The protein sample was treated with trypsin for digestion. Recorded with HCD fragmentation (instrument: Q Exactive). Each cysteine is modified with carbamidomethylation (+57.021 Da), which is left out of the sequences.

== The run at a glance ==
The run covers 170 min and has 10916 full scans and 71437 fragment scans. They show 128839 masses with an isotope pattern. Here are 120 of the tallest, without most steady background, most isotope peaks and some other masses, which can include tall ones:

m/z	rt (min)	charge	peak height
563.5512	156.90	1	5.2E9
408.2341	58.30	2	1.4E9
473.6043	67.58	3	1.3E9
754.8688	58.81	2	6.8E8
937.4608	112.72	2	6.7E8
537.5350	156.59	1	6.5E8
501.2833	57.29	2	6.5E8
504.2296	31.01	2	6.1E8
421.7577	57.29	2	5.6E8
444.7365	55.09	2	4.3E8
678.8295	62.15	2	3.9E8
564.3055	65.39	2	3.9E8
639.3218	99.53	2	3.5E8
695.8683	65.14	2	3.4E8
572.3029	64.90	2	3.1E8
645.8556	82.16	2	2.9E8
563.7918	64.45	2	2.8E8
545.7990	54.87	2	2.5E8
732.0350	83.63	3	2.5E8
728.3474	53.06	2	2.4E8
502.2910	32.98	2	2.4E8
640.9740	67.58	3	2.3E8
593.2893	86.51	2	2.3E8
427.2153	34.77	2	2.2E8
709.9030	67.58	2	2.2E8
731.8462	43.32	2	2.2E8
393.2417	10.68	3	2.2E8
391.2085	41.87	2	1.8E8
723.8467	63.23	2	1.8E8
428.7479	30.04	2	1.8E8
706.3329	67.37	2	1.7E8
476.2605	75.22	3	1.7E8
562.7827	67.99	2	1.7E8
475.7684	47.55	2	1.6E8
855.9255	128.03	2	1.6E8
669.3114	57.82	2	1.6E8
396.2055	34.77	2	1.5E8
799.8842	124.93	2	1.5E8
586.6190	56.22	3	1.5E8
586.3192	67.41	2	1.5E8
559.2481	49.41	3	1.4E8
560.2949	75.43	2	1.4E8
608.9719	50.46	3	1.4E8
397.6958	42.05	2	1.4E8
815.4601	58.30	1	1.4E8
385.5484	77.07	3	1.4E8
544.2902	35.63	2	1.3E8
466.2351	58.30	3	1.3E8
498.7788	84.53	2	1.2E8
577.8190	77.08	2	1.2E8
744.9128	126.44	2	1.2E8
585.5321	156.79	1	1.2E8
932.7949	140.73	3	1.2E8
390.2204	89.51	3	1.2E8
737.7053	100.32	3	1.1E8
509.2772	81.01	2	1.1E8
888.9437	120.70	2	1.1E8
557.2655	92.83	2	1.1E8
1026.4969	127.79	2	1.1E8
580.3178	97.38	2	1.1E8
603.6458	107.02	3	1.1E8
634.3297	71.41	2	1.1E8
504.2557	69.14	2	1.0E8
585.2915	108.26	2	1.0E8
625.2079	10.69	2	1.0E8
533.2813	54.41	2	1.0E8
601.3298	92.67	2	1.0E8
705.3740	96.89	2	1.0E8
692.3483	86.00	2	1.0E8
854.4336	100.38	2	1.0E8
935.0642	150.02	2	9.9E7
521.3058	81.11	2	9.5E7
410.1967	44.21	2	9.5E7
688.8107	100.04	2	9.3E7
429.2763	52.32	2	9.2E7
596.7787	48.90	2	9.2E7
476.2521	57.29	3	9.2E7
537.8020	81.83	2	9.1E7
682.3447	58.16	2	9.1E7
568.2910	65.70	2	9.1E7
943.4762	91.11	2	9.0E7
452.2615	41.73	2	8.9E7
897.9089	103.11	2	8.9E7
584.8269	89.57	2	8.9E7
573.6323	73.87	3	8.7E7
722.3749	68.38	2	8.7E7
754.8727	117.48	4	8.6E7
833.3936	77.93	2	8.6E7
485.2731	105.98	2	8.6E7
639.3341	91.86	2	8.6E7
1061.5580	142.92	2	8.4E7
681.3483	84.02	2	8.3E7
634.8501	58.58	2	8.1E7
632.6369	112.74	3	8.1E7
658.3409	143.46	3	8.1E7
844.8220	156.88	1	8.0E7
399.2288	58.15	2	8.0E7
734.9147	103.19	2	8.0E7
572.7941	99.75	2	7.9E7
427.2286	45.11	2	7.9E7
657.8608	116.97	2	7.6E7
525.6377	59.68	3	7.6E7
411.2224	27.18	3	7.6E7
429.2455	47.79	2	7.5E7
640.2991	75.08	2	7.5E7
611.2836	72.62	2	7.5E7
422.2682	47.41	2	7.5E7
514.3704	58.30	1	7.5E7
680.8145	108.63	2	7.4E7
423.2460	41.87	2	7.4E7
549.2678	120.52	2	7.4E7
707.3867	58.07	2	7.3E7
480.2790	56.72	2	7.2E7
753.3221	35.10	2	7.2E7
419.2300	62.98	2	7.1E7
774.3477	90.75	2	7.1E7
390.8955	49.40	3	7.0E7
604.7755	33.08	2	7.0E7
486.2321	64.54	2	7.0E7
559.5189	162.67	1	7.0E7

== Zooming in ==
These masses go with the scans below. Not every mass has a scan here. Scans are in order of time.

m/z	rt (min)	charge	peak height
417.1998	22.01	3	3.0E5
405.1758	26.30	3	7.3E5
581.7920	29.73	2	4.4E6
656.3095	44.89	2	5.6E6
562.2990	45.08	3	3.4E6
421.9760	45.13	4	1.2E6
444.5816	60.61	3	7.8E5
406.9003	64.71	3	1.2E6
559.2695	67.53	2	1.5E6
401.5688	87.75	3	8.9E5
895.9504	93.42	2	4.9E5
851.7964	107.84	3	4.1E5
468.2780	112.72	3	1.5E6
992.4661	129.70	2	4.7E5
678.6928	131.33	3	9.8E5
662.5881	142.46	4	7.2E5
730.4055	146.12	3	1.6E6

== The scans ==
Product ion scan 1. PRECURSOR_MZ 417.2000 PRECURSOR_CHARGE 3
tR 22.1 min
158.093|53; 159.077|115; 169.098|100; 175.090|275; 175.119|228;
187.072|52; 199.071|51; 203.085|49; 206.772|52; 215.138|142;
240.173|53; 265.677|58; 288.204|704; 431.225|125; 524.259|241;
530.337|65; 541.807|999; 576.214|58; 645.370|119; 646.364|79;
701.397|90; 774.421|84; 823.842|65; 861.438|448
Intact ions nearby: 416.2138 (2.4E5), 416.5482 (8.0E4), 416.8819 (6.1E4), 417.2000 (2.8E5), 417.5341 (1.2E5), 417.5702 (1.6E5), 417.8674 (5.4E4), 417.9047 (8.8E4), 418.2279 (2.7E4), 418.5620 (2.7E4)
Annotation:
530.337 → y4
265.677 → y4 2+
645.370 → y5
774.421 → y6
861.438 → y7
431.225 → y7 2+
524.259 → y9 2+
203.085 → b2
175.090 → a2
Leading candidate: MAGESEDNLRK
Confidence in the match: almost certain

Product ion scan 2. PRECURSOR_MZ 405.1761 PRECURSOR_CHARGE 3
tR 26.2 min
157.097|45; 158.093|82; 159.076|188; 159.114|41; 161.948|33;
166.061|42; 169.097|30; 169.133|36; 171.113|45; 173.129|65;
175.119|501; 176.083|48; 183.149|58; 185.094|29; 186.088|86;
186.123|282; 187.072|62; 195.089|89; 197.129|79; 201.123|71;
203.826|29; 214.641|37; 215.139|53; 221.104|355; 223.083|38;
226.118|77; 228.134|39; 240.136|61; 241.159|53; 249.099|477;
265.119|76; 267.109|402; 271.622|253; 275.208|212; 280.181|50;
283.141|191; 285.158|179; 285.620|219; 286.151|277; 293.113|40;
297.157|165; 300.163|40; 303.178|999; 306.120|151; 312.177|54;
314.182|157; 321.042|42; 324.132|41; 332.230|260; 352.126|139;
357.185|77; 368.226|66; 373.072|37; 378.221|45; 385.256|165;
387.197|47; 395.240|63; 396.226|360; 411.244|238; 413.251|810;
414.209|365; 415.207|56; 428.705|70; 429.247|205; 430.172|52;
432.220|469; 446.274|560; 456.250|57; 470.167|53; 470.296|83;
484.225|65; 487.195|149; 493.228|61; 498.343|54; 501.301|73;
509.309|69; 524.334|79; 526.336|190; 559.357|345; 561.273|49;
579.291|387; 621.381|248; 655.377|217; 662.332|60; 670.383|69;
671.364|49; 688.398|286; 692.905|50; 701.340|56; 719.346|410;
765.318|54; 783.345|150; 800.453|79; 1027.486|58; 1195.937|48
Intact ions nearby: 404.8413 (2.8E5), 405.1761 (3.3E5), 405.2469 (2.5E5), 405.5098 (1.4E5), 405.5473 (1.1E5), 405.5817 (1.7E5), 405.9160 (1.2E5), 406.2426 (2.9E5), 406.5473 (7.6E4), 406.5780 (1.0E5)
Annotation:
175.119 → y1
303.178 → y2
432.220 → y3
579.291 → y4
783.345 → y6
293.113 → b2
430.172 → b3
487.195 → b4
158.093 → y1-NH3
286.151 → y2-NH3
414.209 → y3-H2O
561.273 → y4-H2O
719.346 → y6-CH4SO
265.119 → a2
306.120 → internal EHG-H2O
324.132 → internal EHG
Leading candidate: YEHGM[+15.9949]FEQR picked at isotope +1
Confidence in the match: almost certain

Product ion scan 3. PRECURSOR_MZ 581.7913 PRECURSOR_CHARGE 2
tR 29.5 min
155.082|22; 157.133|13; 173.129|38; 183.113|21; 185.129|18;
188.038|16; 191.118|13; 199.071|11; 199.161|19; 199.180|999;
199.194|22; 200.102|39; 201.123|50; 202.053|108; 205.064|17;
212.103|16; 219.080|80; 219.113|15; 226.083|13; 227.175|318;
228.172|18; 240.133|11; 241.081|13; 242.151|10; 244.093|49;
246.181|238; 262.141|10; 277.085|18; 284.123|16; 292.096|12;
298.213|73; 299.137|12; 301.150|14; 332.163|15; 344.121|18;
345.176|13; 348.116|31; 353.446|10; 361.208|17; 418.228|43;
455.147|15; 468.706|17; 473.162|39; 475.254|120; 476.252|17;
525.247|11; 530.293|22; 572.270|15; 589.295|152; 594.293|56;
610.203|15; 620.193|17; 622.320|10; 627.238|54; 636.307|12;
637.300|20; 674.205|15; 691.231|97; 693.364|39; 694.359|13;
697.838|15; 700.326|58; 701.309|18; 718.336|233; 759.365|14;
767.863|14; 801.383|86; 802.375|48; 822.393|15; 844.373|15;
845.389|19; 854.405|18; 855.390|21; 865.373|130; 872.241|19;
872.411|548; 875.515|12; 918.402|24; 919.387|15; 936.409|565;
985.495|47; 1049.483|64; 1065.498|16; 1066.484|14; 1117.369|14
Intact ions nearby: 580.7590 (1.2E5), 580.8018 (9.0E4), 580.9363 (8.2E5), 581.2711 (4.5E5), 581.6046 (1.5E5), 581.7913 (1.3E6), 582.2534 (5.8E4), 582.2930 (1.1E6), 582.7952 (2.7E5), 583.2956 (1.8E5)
Annotation:
246.181 → y2
361.208 → y3
418.228 → y4
475.254 → y5
227.175 → b2
298.213 → b3
801.383 → b8
228.172 → y2-H2O
199.180 → a2
226.083 → internal EGG-H2O
244.093 → internal EGG
Leading candidate: IIAMEEGGDVK picked at isotope +1
Confidence in the match: highly likely

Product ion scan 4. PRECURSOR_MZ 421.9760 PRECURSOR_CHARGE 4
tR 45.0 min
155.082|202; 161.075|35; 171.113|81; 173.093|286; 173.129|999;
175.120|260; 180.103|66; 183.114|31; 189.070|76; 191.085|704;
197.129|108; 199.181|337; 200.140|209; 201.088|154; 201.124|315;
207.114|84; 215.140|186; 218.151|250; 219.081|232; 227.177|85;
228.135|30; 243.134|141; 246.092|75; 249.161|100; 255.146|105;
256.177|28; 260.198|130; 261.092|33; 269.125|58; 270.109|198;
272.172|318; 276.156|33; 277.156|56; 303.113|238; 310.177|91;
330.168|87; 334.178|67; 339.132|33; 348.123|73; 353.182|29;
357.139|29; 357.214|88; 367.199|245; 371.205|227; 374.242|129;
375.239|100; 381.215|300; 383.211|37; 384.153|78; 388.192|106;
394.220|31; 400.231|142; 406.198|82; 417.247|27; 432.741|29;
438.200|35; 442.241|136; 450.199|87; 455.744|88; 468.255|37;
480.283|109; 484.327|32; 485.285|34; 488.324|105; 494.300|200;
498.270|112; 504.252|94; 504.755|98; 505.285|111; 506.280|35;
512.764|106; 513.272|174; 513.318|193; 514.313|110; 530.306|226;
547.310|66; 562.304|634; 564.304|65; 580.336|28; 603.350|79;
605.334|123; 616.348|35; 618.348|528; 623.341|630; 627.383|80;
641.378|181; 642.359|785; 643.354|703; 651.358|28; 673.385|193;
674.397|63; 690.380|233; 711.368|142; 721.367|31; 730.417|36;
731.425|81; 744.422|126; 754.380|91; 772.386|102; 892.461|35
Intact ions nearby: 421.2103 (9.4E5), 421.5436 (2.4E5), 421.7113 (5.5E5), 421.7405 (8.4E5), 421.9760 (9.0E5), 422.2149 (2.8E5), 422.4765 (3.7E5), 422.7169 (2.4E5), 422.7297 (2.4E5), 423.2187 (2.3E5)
Annotation:
260.198 → y2
374.242 → y3
505.285 → y4
562.304 → y5
256.177 → b2
371.205 → b3
442.241 → b4
641.378 → b6
455.744 → b9 2+
512.764 → b10 2+
357.214 → y3-NH3
892.461 → b9-H2O
504.252 → b10-NH3 2+
504.755 → b10-NH3 2+ isotope
Leading candidate: RVDAAKPGDNVGMNIK
Confidence in the match: highly likely

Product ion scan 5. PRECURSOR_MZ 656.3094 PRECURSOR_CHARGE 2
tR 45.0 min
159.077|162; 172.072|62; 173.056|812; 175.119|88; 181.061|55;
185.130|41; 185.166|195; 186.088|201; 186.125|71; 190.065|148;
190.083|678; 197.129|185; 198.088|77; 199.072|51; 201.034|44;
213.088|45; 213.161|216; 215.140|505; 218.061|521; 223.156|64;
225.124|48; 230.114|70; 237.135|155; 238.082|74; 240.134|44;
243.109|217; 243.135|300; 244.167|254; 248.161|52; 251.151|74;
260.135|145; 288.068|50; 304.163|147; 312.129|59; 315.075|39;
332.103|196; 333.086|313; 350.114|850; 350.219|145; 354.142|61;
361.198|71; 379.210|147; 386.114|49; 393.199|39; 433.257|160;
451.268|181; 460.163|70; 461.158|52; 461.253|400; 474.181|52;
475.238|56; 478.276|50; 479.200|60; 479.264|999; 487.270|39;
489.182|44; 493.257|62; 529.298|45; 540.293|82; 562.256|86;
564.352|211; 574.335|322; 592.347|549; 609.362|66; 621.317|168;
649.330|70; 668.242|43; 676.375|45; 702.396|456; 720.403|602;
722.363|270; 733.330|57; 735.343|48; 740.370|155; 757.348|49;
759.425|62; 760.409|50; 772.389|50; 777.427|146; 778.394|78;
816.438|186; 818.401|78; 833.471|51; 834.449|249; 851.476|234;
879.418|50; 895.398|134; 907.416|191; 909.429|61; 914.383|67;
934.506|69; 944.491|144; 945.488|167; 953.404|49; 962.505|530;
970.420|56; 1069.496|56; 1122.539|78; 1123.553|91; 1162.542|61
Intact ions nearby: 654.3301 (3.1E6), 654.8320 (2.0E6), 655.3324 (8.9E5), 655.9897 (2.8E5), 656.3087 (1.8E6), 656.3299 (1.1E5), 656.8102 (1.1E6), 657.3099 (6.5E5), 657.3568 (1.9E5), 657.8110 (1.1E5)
Annotation:
190.083 → y2
350.114 → y3
970.420 → y9
1069.496 → y10
243.135 → b2
479.264 → b4
592.347 → b5
720.403 → b6
777.427 → b7
834.449 → b8
962.505 → b9
1122.539 → b10
172.072 → y2-H2O
173.056 → y2-NH3
332.103 → y3-H2O
333.086 → y3-NH3
460.163 → y4-H2O
225.124 → b2-H2O
461.253 → b4-H2O
574.335 → b5-H2O
702.396 → b6-H2O
759.425 → b7-H2O
816.438 → b8-H2O
944.491 → b9-H2O
945.488 → b9-NH3
1162.542 → b11-NH3
215.140 → a2
451.268 → a4
564.352 → a5
185.166 → internal IV-CO
186.088 → internal QG
190.065 → internal CG-CO
213.161 → internal IV
218.061 → internal CG
223.156 → internal HI-CO
237.135 → internal VH
243.109 → internal QGG
251.151 → internal HI
350.219 → internal IVH
379.210 → internal HIQ
478.276 → internal VHIQ
Leading candidate: EIVHIQGGQCGN
Confidence in the match: almost certain

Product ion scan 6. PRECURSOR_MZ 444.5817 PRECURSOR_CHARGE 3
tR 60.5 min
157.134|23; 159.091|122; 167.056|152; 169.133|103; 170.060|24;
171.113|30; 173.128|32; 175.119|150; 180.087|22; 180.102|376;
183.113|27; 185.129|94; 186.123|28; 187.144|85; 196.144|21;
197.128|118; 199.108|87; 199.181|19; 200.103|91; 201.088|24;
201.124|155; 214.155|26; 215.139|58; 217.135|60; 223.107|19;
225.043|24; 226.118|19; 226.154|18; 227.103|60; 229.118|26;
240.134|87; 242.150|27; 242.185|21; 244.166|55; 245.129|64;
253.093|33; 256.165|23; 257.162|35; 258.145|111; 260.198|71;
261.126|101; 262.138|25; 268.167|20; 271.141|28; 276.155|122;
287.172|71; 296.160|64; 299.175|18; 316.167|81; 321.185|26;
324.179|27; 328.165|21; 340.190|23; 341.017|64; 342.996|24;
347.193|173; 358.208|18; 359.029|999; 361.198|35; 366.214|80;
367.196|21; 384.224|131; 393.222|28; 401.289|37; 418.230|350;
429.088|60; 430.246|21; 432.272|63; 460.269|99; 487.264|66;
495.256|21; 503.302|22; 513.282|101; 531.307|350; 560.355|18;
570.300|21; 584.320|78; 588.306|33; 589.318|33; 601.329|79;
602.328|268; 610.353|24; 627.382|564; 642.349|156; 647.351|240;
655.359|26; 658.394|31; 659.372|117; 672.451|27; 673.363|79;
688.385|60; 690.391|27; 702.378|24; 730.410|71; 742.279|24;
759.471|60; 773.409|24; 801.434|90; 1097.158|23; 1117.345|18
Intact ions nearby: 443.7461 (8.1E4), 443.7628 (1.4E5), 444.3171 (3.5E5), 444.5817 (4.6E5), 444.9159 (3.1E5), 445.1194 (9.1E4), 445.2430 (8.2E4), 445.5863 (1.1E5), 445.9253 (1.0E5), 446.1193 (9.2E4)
Annotation:
276.155 → y2
347.193 → y3
418.230 → y4
659.372 → y6
730.410 → y7
186.123 → b2
287.172 → b3
384.224 → b4
602.328 → b6
673.363 → b7
258.145 → y2-H2O
642.349 → y6-NH3
321.185 → y6-H2O 2+
366.214 → b4-H2O
367.196 → b4-NH3
513.282 → b5-H2O
584.320 → b6-H2O
655.359 → b7-H2O
256.165 → internal IAA
271.141 → internal AAQ
316.167 → internal PFA
Leading candidate: KGTPFAAQIAAEK
Confidence in the match: almost certain

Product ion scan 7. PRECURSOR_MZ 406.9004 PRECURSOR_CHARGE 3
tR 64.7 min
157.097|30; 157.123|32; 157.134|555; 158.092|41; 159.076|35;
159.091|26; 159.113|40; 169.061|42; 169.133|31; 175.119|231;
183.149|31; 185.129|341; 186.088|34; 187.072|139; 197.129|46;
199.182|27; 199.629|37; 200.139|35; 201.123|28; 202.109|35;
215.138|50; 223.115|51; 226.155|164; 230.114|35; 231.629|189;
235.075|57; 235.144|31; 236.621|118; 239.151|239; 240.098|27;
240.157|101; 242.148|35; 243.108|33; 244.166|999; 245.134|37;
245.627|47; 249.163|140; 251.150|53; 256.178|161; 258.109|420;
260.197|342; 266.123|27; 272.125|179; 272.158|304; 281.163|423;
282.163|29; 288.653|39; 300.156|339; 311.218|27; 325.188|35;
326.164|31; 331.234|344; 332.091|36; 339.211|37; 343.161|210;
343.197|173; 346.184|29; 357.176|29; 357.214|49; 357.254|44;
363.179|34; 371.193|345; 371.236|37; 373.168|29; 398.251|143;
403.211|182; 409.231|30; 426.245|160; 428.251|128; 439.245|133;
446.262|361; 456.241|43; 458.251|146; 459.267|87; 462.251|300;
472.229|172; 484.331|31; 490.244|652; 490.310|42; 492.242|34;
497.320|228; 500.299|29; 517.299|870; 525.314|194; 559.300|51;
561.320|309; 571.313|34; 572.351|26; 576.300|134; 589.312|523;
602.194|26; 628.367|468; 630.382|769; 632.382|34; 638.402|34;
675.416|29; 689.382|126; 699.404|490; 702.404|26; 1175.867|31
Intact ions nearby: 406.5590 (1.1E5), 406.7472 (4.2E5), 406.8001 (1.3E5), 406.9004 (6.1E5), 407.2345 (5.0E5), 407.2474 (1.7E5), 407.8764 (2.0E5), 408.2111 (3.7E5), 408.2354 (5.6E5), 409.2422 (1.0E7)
Annotation:
260.197 → y2
331.234 → y3
446.262 → y4
517.299 → y5
630.382 → y6
256.178 → b2
403.211 → b3
202.109 → b3 2+
490.244 → b4
245.627 → b4 2+
589.312 → b5
702.404 → b6
428.251 → y4-H2O
239.151 → b2-NH3
339.211 → b3-CH4SO
426.245 → b4-CH4SO
472.229 → b4-H2O
236.621 → b4-H2O 2+
525.314 → b5-CH4SO
638.402 → b6-CH4SO
462.251 → a4
561.320 → a5
258.109 → internal ADA
300.156 → internal LAD
371.193 → internal LADA
Leading candidate: VRM[+15.9949]SVLADALK
Confidence in the match: almost certain

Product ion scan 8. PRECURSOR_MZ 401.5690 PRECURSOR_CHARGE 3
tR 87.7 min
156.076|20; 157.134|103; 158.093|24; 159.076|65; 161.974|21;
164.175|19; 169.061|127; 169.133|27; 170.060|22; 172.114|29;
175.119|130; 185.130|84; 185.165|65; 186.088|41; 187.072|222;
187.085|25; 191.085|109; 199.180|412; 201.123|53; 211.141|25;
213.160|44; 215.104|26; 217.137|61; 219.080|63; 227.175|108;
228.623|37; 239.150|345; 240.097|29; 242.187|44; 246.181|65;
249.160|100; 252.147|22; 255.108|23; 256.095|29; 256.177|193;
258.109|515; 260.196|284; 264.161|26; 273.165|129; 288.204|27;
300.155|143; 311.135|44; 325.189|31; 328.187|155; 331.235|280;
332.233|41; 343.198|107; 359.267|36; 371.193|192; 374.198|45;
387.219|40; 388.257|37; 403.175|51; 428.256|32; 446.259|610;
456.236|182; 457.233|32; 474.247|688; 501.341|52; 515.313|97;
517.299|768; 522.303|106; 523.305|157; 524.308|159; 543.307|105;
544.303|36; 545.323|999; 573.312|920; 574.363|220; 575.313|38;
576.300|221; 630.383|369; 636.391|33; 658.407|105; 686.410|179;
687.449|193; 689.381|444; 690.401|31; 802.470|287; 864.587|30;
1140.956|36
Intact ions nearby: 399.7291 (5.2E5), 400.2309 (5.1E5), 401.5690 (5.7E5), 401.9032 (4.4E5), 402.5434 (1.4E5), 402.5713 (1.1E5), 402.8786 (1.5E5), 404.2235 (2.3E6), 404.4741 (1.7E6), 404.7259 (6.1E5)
Relative to scan 7, this peptide measures about 15.99 Da lighter. Recurring here: scan 7's b2, y2, y3, y4, y5 and y6. Shifted by that mass: scan 7's b3 to 387.219, b4 to 474.247, b5 to 573.312, b6 to 686.410.
Annotation:
260.196 → y2
331.235 → y3
446.259 → y4
517.299 → y5
630.383 → y6
256.177 → b2
387.219 → b3
474.247 → b4
573.312 → b5
686.410 → b6
242.187 → y2-H2O
428.256 → y4-H2O
543.307 → y10-H2O 2+
239.150 → b2-NH3
456.236 → b4-H2O
228.623 → b4-H2O 2+
545.323 → a5
658.407 → a6
157.134 → internal LA-CO
159.076 → internal AD-CO
185.130 → internal LA
185.165 → internal VL-CO
187.072 → internal AD
191.085 → internal MS-CO
213.160 → internal VL
219.080 → internal MS
258.109 → internal ADA
300.155 → internal LAD
371.193 → internal LADA
Leading candidate: VRMSVLADALK
Confidence in the match: almost certain

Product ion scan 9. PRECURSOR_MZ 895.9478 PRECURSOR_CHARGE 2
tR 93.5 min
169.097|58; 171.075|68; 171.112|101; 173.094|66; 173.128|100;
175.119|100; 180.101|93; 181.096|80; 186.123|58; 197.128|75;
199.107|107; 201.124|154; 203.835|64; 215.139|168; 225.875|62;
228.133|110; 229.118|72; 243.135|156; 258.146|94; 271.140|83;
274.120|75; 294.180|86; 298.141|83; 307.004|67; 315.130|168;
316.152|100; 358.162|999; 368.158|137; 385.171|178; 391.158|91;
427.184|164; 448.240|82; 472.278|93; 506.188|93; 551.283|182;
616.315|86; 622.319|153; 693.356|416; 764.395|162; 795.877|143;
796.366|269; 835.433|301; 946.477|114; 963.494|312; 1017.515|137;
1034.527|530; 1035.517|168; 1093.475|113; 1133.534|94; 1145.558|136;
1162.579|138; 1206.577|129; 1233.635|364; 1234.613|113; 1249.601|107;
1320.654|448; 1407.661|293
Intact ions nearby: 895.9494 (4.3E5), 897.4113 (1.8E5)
Annotation:
294.180 → y2
551.283 → y4
622.319 → y5
693.356 → y6
764.395 → y7
835.433 → y8
963.494 → y9
1034.527 → y10
1162.579 → y11
1233.635 → y12
1320.654 → y13
243.135 → b2
358.162 → b3
1145.558 → y11-NH3
215.139 → a2
173.128 → internal LS-CO
201.124 → internal LS
229.118 → internal DL
271.140 → internal AQA
298.141 → internal DLS-H2O
316.152 → internal DLS
Leading candidate: IEDLSAQAQAAAAEQFK
Confidence in the match: almost certain

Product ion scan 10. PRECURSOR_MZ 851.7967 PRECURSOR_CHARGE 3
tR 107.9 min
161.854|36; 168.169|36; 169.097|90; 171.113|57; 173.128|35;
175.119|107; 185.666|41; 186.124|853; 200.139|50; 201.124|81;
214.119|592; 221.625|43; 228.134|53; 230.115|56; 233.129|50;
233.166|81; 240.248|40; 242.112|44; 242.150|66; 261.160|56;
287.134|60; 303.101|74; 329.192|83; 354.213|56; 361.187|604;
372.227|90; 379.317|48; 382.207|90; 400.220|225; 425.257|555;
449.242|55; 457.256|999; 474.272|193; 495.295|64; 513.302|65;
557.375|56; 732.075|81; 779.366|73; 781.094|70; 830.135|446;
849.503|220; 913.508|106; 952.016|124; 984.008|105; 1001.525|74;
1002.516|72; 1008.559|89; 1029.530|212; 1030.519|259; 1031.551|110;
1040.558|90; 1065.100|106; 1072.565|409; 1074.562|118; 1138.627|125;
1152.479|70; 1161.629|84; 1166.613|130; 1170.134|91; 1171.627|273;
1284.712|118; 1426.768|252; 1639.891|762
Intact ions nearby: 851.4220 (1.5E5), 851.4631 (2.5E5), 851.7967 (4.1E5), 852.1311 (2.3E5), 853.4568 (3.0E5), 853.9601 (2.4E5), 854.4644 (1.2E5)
Annotation:
175.119 → y1
329.192 → y3
913.508 → y8
457.256 → y8 2+
1170.134 → y21 2+
214.119 → b2
361.187 → b3
474.272 → b4
1639.891 → b15
400.220 → y7-NH3 2+
849.503 → y8-CH4SO
425.257 → y8-CH4SO 2+
1031.551 → y19-NH3 2+
1161.629 → y21-NH3 2+
952.016 → b18-H2O 2+
186.124 → a2
830.135 → p-CH4SO 3+
169.097 → internal PA
171.113 → internal IG
230.115 → internal GAT
233.166 → internal FI-CO
242.150 → internal IGA
261.160 → internal FI
287.134 → internal ATN
Leading candidate: NVFIIGATNRPDIIDPALM[+15.9949]RPGR picked at isotope +1
Confidence in the match: more likely than not
Runners-up: NVFIIGATN[+0.9840]RPDIIDPALM[+15.9949]RPGR, less likely

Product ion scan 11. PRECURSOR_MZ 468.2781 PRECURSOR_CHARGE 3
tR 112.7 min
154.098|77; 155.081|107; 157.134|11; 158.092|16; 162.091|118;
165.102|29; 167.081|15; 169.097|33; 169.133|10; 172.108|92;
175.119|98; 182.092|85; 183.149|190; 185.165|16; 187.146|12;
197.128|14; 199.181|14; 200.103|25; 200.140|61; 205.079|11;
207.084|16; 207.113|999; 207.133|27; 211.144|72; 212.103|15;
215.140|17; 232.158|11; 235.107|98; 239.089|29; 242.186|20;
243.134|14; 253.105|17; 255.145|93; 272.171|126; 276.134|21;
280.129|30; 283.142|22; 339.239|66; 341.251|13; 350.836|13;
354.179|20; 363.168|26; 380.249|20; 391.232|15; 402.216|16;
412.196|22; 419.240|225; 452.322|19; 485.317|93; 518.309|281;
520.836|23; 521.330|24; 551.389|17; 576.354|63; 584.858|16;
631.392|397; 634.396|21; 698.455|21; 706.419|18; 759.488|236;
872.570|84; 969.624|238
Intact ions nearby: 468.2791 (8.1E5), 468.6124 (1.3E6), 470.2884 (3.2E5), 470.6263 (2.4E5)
Annotation:
175.119 → y1
272.171 → y2
419.240 → y3
518.309 → y4
631.392 → y5
759.488 → y6
380.249 → y6 2+
872.570 → y7
969.624 → y8
485.317 → y8 2+
520.836 → y9 2+
584.858 → y10 2+
235.107 → b2
363.168 → b3
158.092 → y1-NH3
255.145 → y2-NH3
402.216 → y3-NH3
576.354 → y10-NH3 2+
207.113 → a2
169.097 → internal AP
172.108 → internal QA-CO
183.149 → internal PI-CO
200.103 → internal QA
211.144 → internal PI
242.186 → internal IK
276.134 → internal FQ
339.239 → internal PIK
452.322 → internal PIKL
551.389 → internal PIKLV
Leading candidate: SFQAPIKLVFPR
Confidence in the match: almost certain

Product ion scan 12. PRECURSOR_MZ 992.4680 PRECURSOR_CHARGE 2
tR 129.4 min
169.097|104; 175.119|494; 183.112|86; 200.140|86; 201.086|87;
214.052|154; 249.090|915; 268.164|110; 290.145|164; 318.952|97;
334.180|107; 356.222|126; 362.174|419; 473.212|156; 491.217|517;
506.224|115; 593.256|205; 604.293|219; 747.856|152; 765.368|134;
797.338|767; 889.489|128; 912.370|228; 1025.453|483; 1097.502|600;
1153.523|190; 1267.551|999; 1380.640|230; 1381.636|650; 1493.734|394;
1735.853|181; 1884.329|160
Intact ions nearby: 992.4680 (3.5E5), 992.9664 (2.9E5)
Annotation:
175.119 → y1
290.145 → y2
506.224 → y4
593.256 → y5
797.338 → y7
912.370 → y8
1025.453 → y9
1153.523 → y10
1267.551 → y11
1380.640 → y12
1493.734 → y13
1735.853 → y15
249.090 → b2
362.174 → b3
491.217 → b4
604.293 → b5
473.212 → b4-H2O
334.180 → a3
Leading candidate: TM[+15.9949]LELLNQLDGFSSEDR
Confidence in the match: almost certain

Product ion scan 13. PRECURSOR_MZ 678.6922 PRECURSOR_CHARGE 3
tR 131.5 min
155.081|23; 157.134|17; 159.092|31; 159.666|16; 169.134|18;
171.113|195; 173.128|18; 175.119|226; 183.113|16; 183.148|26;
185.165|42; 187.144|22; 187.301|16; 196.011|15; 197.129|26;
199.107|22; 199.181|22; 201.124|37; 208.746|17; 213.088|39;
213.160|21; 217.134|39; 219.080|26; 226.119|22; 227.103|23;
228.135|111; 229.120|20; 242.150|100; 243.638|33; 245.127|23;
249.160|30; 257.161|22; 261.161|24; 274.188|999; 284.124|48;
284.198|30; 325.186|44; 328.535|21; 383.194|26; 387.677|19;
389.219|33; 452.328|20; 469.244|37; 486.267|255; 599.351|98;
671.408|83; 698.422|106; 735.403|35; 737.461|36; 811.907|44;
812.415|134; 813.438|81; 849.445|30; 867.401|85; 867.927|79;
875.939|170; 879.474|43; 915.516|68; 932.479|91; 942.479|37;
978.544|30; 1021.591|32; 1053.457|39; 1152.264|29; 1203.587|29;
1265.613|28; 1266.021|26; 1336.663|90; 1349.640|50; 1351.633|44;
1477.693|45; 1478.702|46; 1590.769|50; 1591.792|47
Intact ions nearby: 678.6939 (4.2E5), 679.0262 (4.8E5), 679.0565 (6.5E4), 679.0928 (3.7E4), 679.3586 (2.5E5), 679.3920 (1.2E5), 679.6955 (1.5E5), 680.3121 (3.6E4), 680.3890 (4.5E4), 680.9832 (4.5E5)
Annotation: no assignments
Leading candidate: unidentified

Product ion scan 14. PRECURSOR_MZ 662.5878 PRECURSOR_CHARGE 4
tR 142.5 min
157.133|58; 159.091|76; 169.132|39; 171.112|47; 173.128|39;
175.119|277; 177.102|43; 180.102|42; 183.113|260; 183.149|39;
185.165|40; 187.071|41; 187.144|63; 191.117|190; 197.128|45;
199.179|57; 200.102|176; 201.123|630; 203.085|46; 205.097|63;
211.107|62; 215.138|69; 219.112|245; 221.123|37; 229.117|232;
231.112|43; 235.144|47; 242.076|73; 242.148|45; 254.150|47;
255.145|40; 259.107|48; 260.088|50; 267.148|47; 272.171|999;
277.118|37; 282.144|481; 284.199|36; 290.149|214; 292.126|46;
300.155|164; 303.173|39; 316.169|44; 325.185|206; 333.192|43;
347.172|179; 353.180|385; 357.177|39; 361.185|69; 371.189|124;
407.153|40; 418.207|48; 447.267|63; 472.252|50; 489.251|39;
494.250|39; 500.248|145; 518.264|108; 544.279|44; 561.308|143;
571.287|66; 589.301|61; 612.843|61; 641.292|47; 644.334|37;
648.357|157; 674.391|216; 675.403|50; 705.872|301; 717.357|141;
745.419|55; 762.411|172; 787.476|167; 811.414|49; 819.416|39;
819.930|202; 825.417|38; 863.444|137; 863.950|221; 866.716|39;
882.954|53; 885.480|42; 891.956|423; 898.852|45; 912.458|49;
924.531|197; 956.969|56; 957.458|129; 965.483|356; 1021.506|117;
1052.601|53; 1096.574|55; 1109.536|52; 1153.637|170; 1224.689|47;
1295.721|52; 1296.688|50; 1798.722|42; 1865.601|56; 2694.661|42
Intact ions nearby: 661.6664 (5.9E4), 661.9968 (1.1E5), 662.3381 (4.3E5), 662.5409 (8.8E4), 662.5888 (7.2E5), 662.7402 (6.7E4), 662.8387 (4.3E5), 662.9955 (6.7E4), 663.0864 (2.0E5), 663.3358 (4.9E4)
Annotation:
447.267 → y4
561.308 → y5
674.391 → y6
787.476 → y7
924.531 → y8
1052.601 → y9
1153.637 → y10
1224.689 → y11
612.843 → y11 2+
1295.721 → y12
648.357 → y12 2+
705.872 → y13 2+
762.411 → y14 2+
819.930 → y15 2+
863.444 → y16 2+
891.956 → y17 2+
965.483 → y18 2+
229.117 → b2
300.155 → b3
371.189 → b4
518.264 → b5
589.301 → b6
717.357 → b7
544.279 → y5-NH3
811.414 → y15-NH3 2+
882.954 → y17-H2O 2+
956.969 → y18-NH3 2+
211.107 → b2-H2O
282.144 → b3-H2O
353.180 → b4-H2O
500.248 → b5-H2O
571.287 → b6-H2O
201.123 → a2
171.112 → internal VA
177.102 → internal FG-CO
187.071 → internal DA
191.117 → internal AF-CO
200.102 → internal AQ
205.097 → internal FG
219.112 → internal AF
242.076 → internal GSD-H2O
242.148 → internal VAA
260.088 → internal GSD
290.149 → internal AAF
292.126 → internal FGS
347.172 → internal FAQ
361.185 → internal AAFA
407.153 → internal FGSD
418.207 → internal AFAQ
863.950 → y16 2+ isotope
Leading candidate: EVAAFAQFGSDLDAATQHLLNRGSK picked at isotope +1
Confidence in the match: almost certain

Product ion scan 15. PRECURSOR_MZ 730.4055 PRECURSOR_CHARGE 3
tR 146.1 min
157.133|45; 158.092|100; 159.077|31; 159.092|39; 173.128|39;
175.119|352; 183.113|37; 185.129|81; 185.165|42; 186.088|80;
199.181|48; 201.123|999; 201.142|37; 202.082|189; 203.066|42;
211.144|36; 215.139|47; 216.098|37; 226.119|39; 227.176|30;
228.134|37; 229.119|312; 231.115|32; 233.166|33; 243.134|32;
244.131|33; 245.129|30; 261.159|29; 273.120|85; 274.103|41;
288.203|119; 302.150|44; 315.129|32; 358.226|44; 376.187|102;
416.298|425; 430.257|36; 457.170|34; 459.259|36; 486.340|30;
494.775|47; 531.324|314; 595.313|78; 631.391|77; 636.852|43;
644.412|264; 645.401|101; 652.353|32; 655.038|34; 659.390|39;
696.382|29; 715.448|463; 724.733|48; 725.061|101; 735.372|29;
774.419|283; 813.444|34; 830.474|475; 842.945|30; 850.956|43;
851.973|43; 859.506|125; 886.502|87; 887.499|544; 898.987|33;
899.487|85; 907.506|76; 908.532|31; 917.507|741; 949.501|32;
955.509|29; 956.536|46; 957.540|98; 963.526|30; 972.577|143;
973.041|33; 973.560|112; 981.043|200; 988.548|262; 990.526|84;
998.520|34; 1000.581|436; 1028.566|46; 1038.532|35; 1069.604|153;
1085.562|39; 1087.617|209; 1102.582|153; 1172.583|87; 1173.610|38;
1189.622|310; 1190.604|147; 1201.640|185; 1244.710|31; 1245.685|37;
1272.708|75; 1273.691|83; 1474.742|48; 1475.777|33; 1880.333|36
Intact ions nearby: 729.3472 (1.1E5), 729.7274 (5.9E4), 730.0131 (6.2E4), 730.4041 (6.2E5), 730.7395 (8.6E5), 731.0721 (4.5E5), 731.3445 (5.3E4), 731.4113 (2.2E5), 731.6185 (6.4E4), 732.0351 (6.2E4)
Annotation:
175.119 → y1
288.203 → y2
416.298 → y3
531.324 → y4
644.412 → y5
715.448 → y6
358.226 → y6 2+
830.474 → y7
917.507 → y8
459.259 → y8 2+
988.548 → y9
494.775 → y9 2+
1102.582 → y10
1189.622 → y11
595.313 → y11 2+
850.956 → y15 2+
907.506 → y16 2+
981.043 → y17 2+
229.119 → b2
376.187 → b3
774.419 → b6
887.499 → b7
1000.581 → b8
1087.617 → b9
1201.640 → b10
1272.708 → b11
636.852 → b11 2+
1474.742 → b13
158.092 → y1-NH3
813.444 → y7-NH3
899.487 → y8-H2O
1085.562 → y10-NH3
1172.583 → y11-NH3
898.987 → y16-NH3 2+
1028.566 → y18-H2O 2+
1069.604 → b9-H2O
201.123 → a2
859.506 → a7
724.733 → p-NH3 3+
157.133 → internal AL-CO
159.077 → internal AS
185.129 → internal AL
186.088 → internal NA
199.181 → internal LI-CO
202.082 → internal SN
203.066 → internal SD
215.139 → internal EL-CO
227.176 → internal LI
233.166 → internal IF-CO
243.134 → internal EL
244.131 → internal DK
261.159 → internal IF
273.120 → internal SNA
274.103 → internal ASD
Leading candidate: DIFLRELISNASDALDKIR
Confidence in the match: about even
Runners-up: DIFLREIISNASDALDKIR, about even

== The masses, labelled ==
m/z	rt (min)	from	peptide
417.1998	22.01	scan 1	MAGESEDNLRK
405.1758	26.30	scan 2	YEHGM[+15.9949]FEQR picked at isotope +1
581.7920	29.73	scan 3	IIAMEEGGDVK picked at isotope +1
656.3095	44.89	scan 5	EIVHIQGGQCGN
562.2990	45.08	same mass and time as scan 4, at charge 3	RVDAAKPGDNVGMNIK
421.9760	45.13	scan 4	RVDAAKPGDNVGMNIK
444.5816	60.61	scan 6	KGTPFAAQIAAEK
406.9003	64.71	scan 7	VRM[+15.9949]SVLADALK
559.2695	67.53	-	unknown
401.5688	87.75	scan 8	VRMSVLADALK
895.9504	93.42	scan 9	IEDLSAQAQAAAAEQFK
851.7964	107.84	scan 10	NVFIIGATNRPDIIDPALM[+15.9949]RPGR picked at isotope +1 (uncertain)
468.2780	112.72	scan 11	SFQAPIKLVFPR
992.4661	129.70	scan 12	TM[+15.9949]LELLNQLDGFSSEDR
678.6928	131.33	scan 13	unknown
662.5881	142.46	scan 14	EVAAFAQFGSDLDAATQHLLNRGSK picked at isotope +1
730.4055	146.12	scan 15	DIFLRELISNASDALDKIR (I or L uncertain)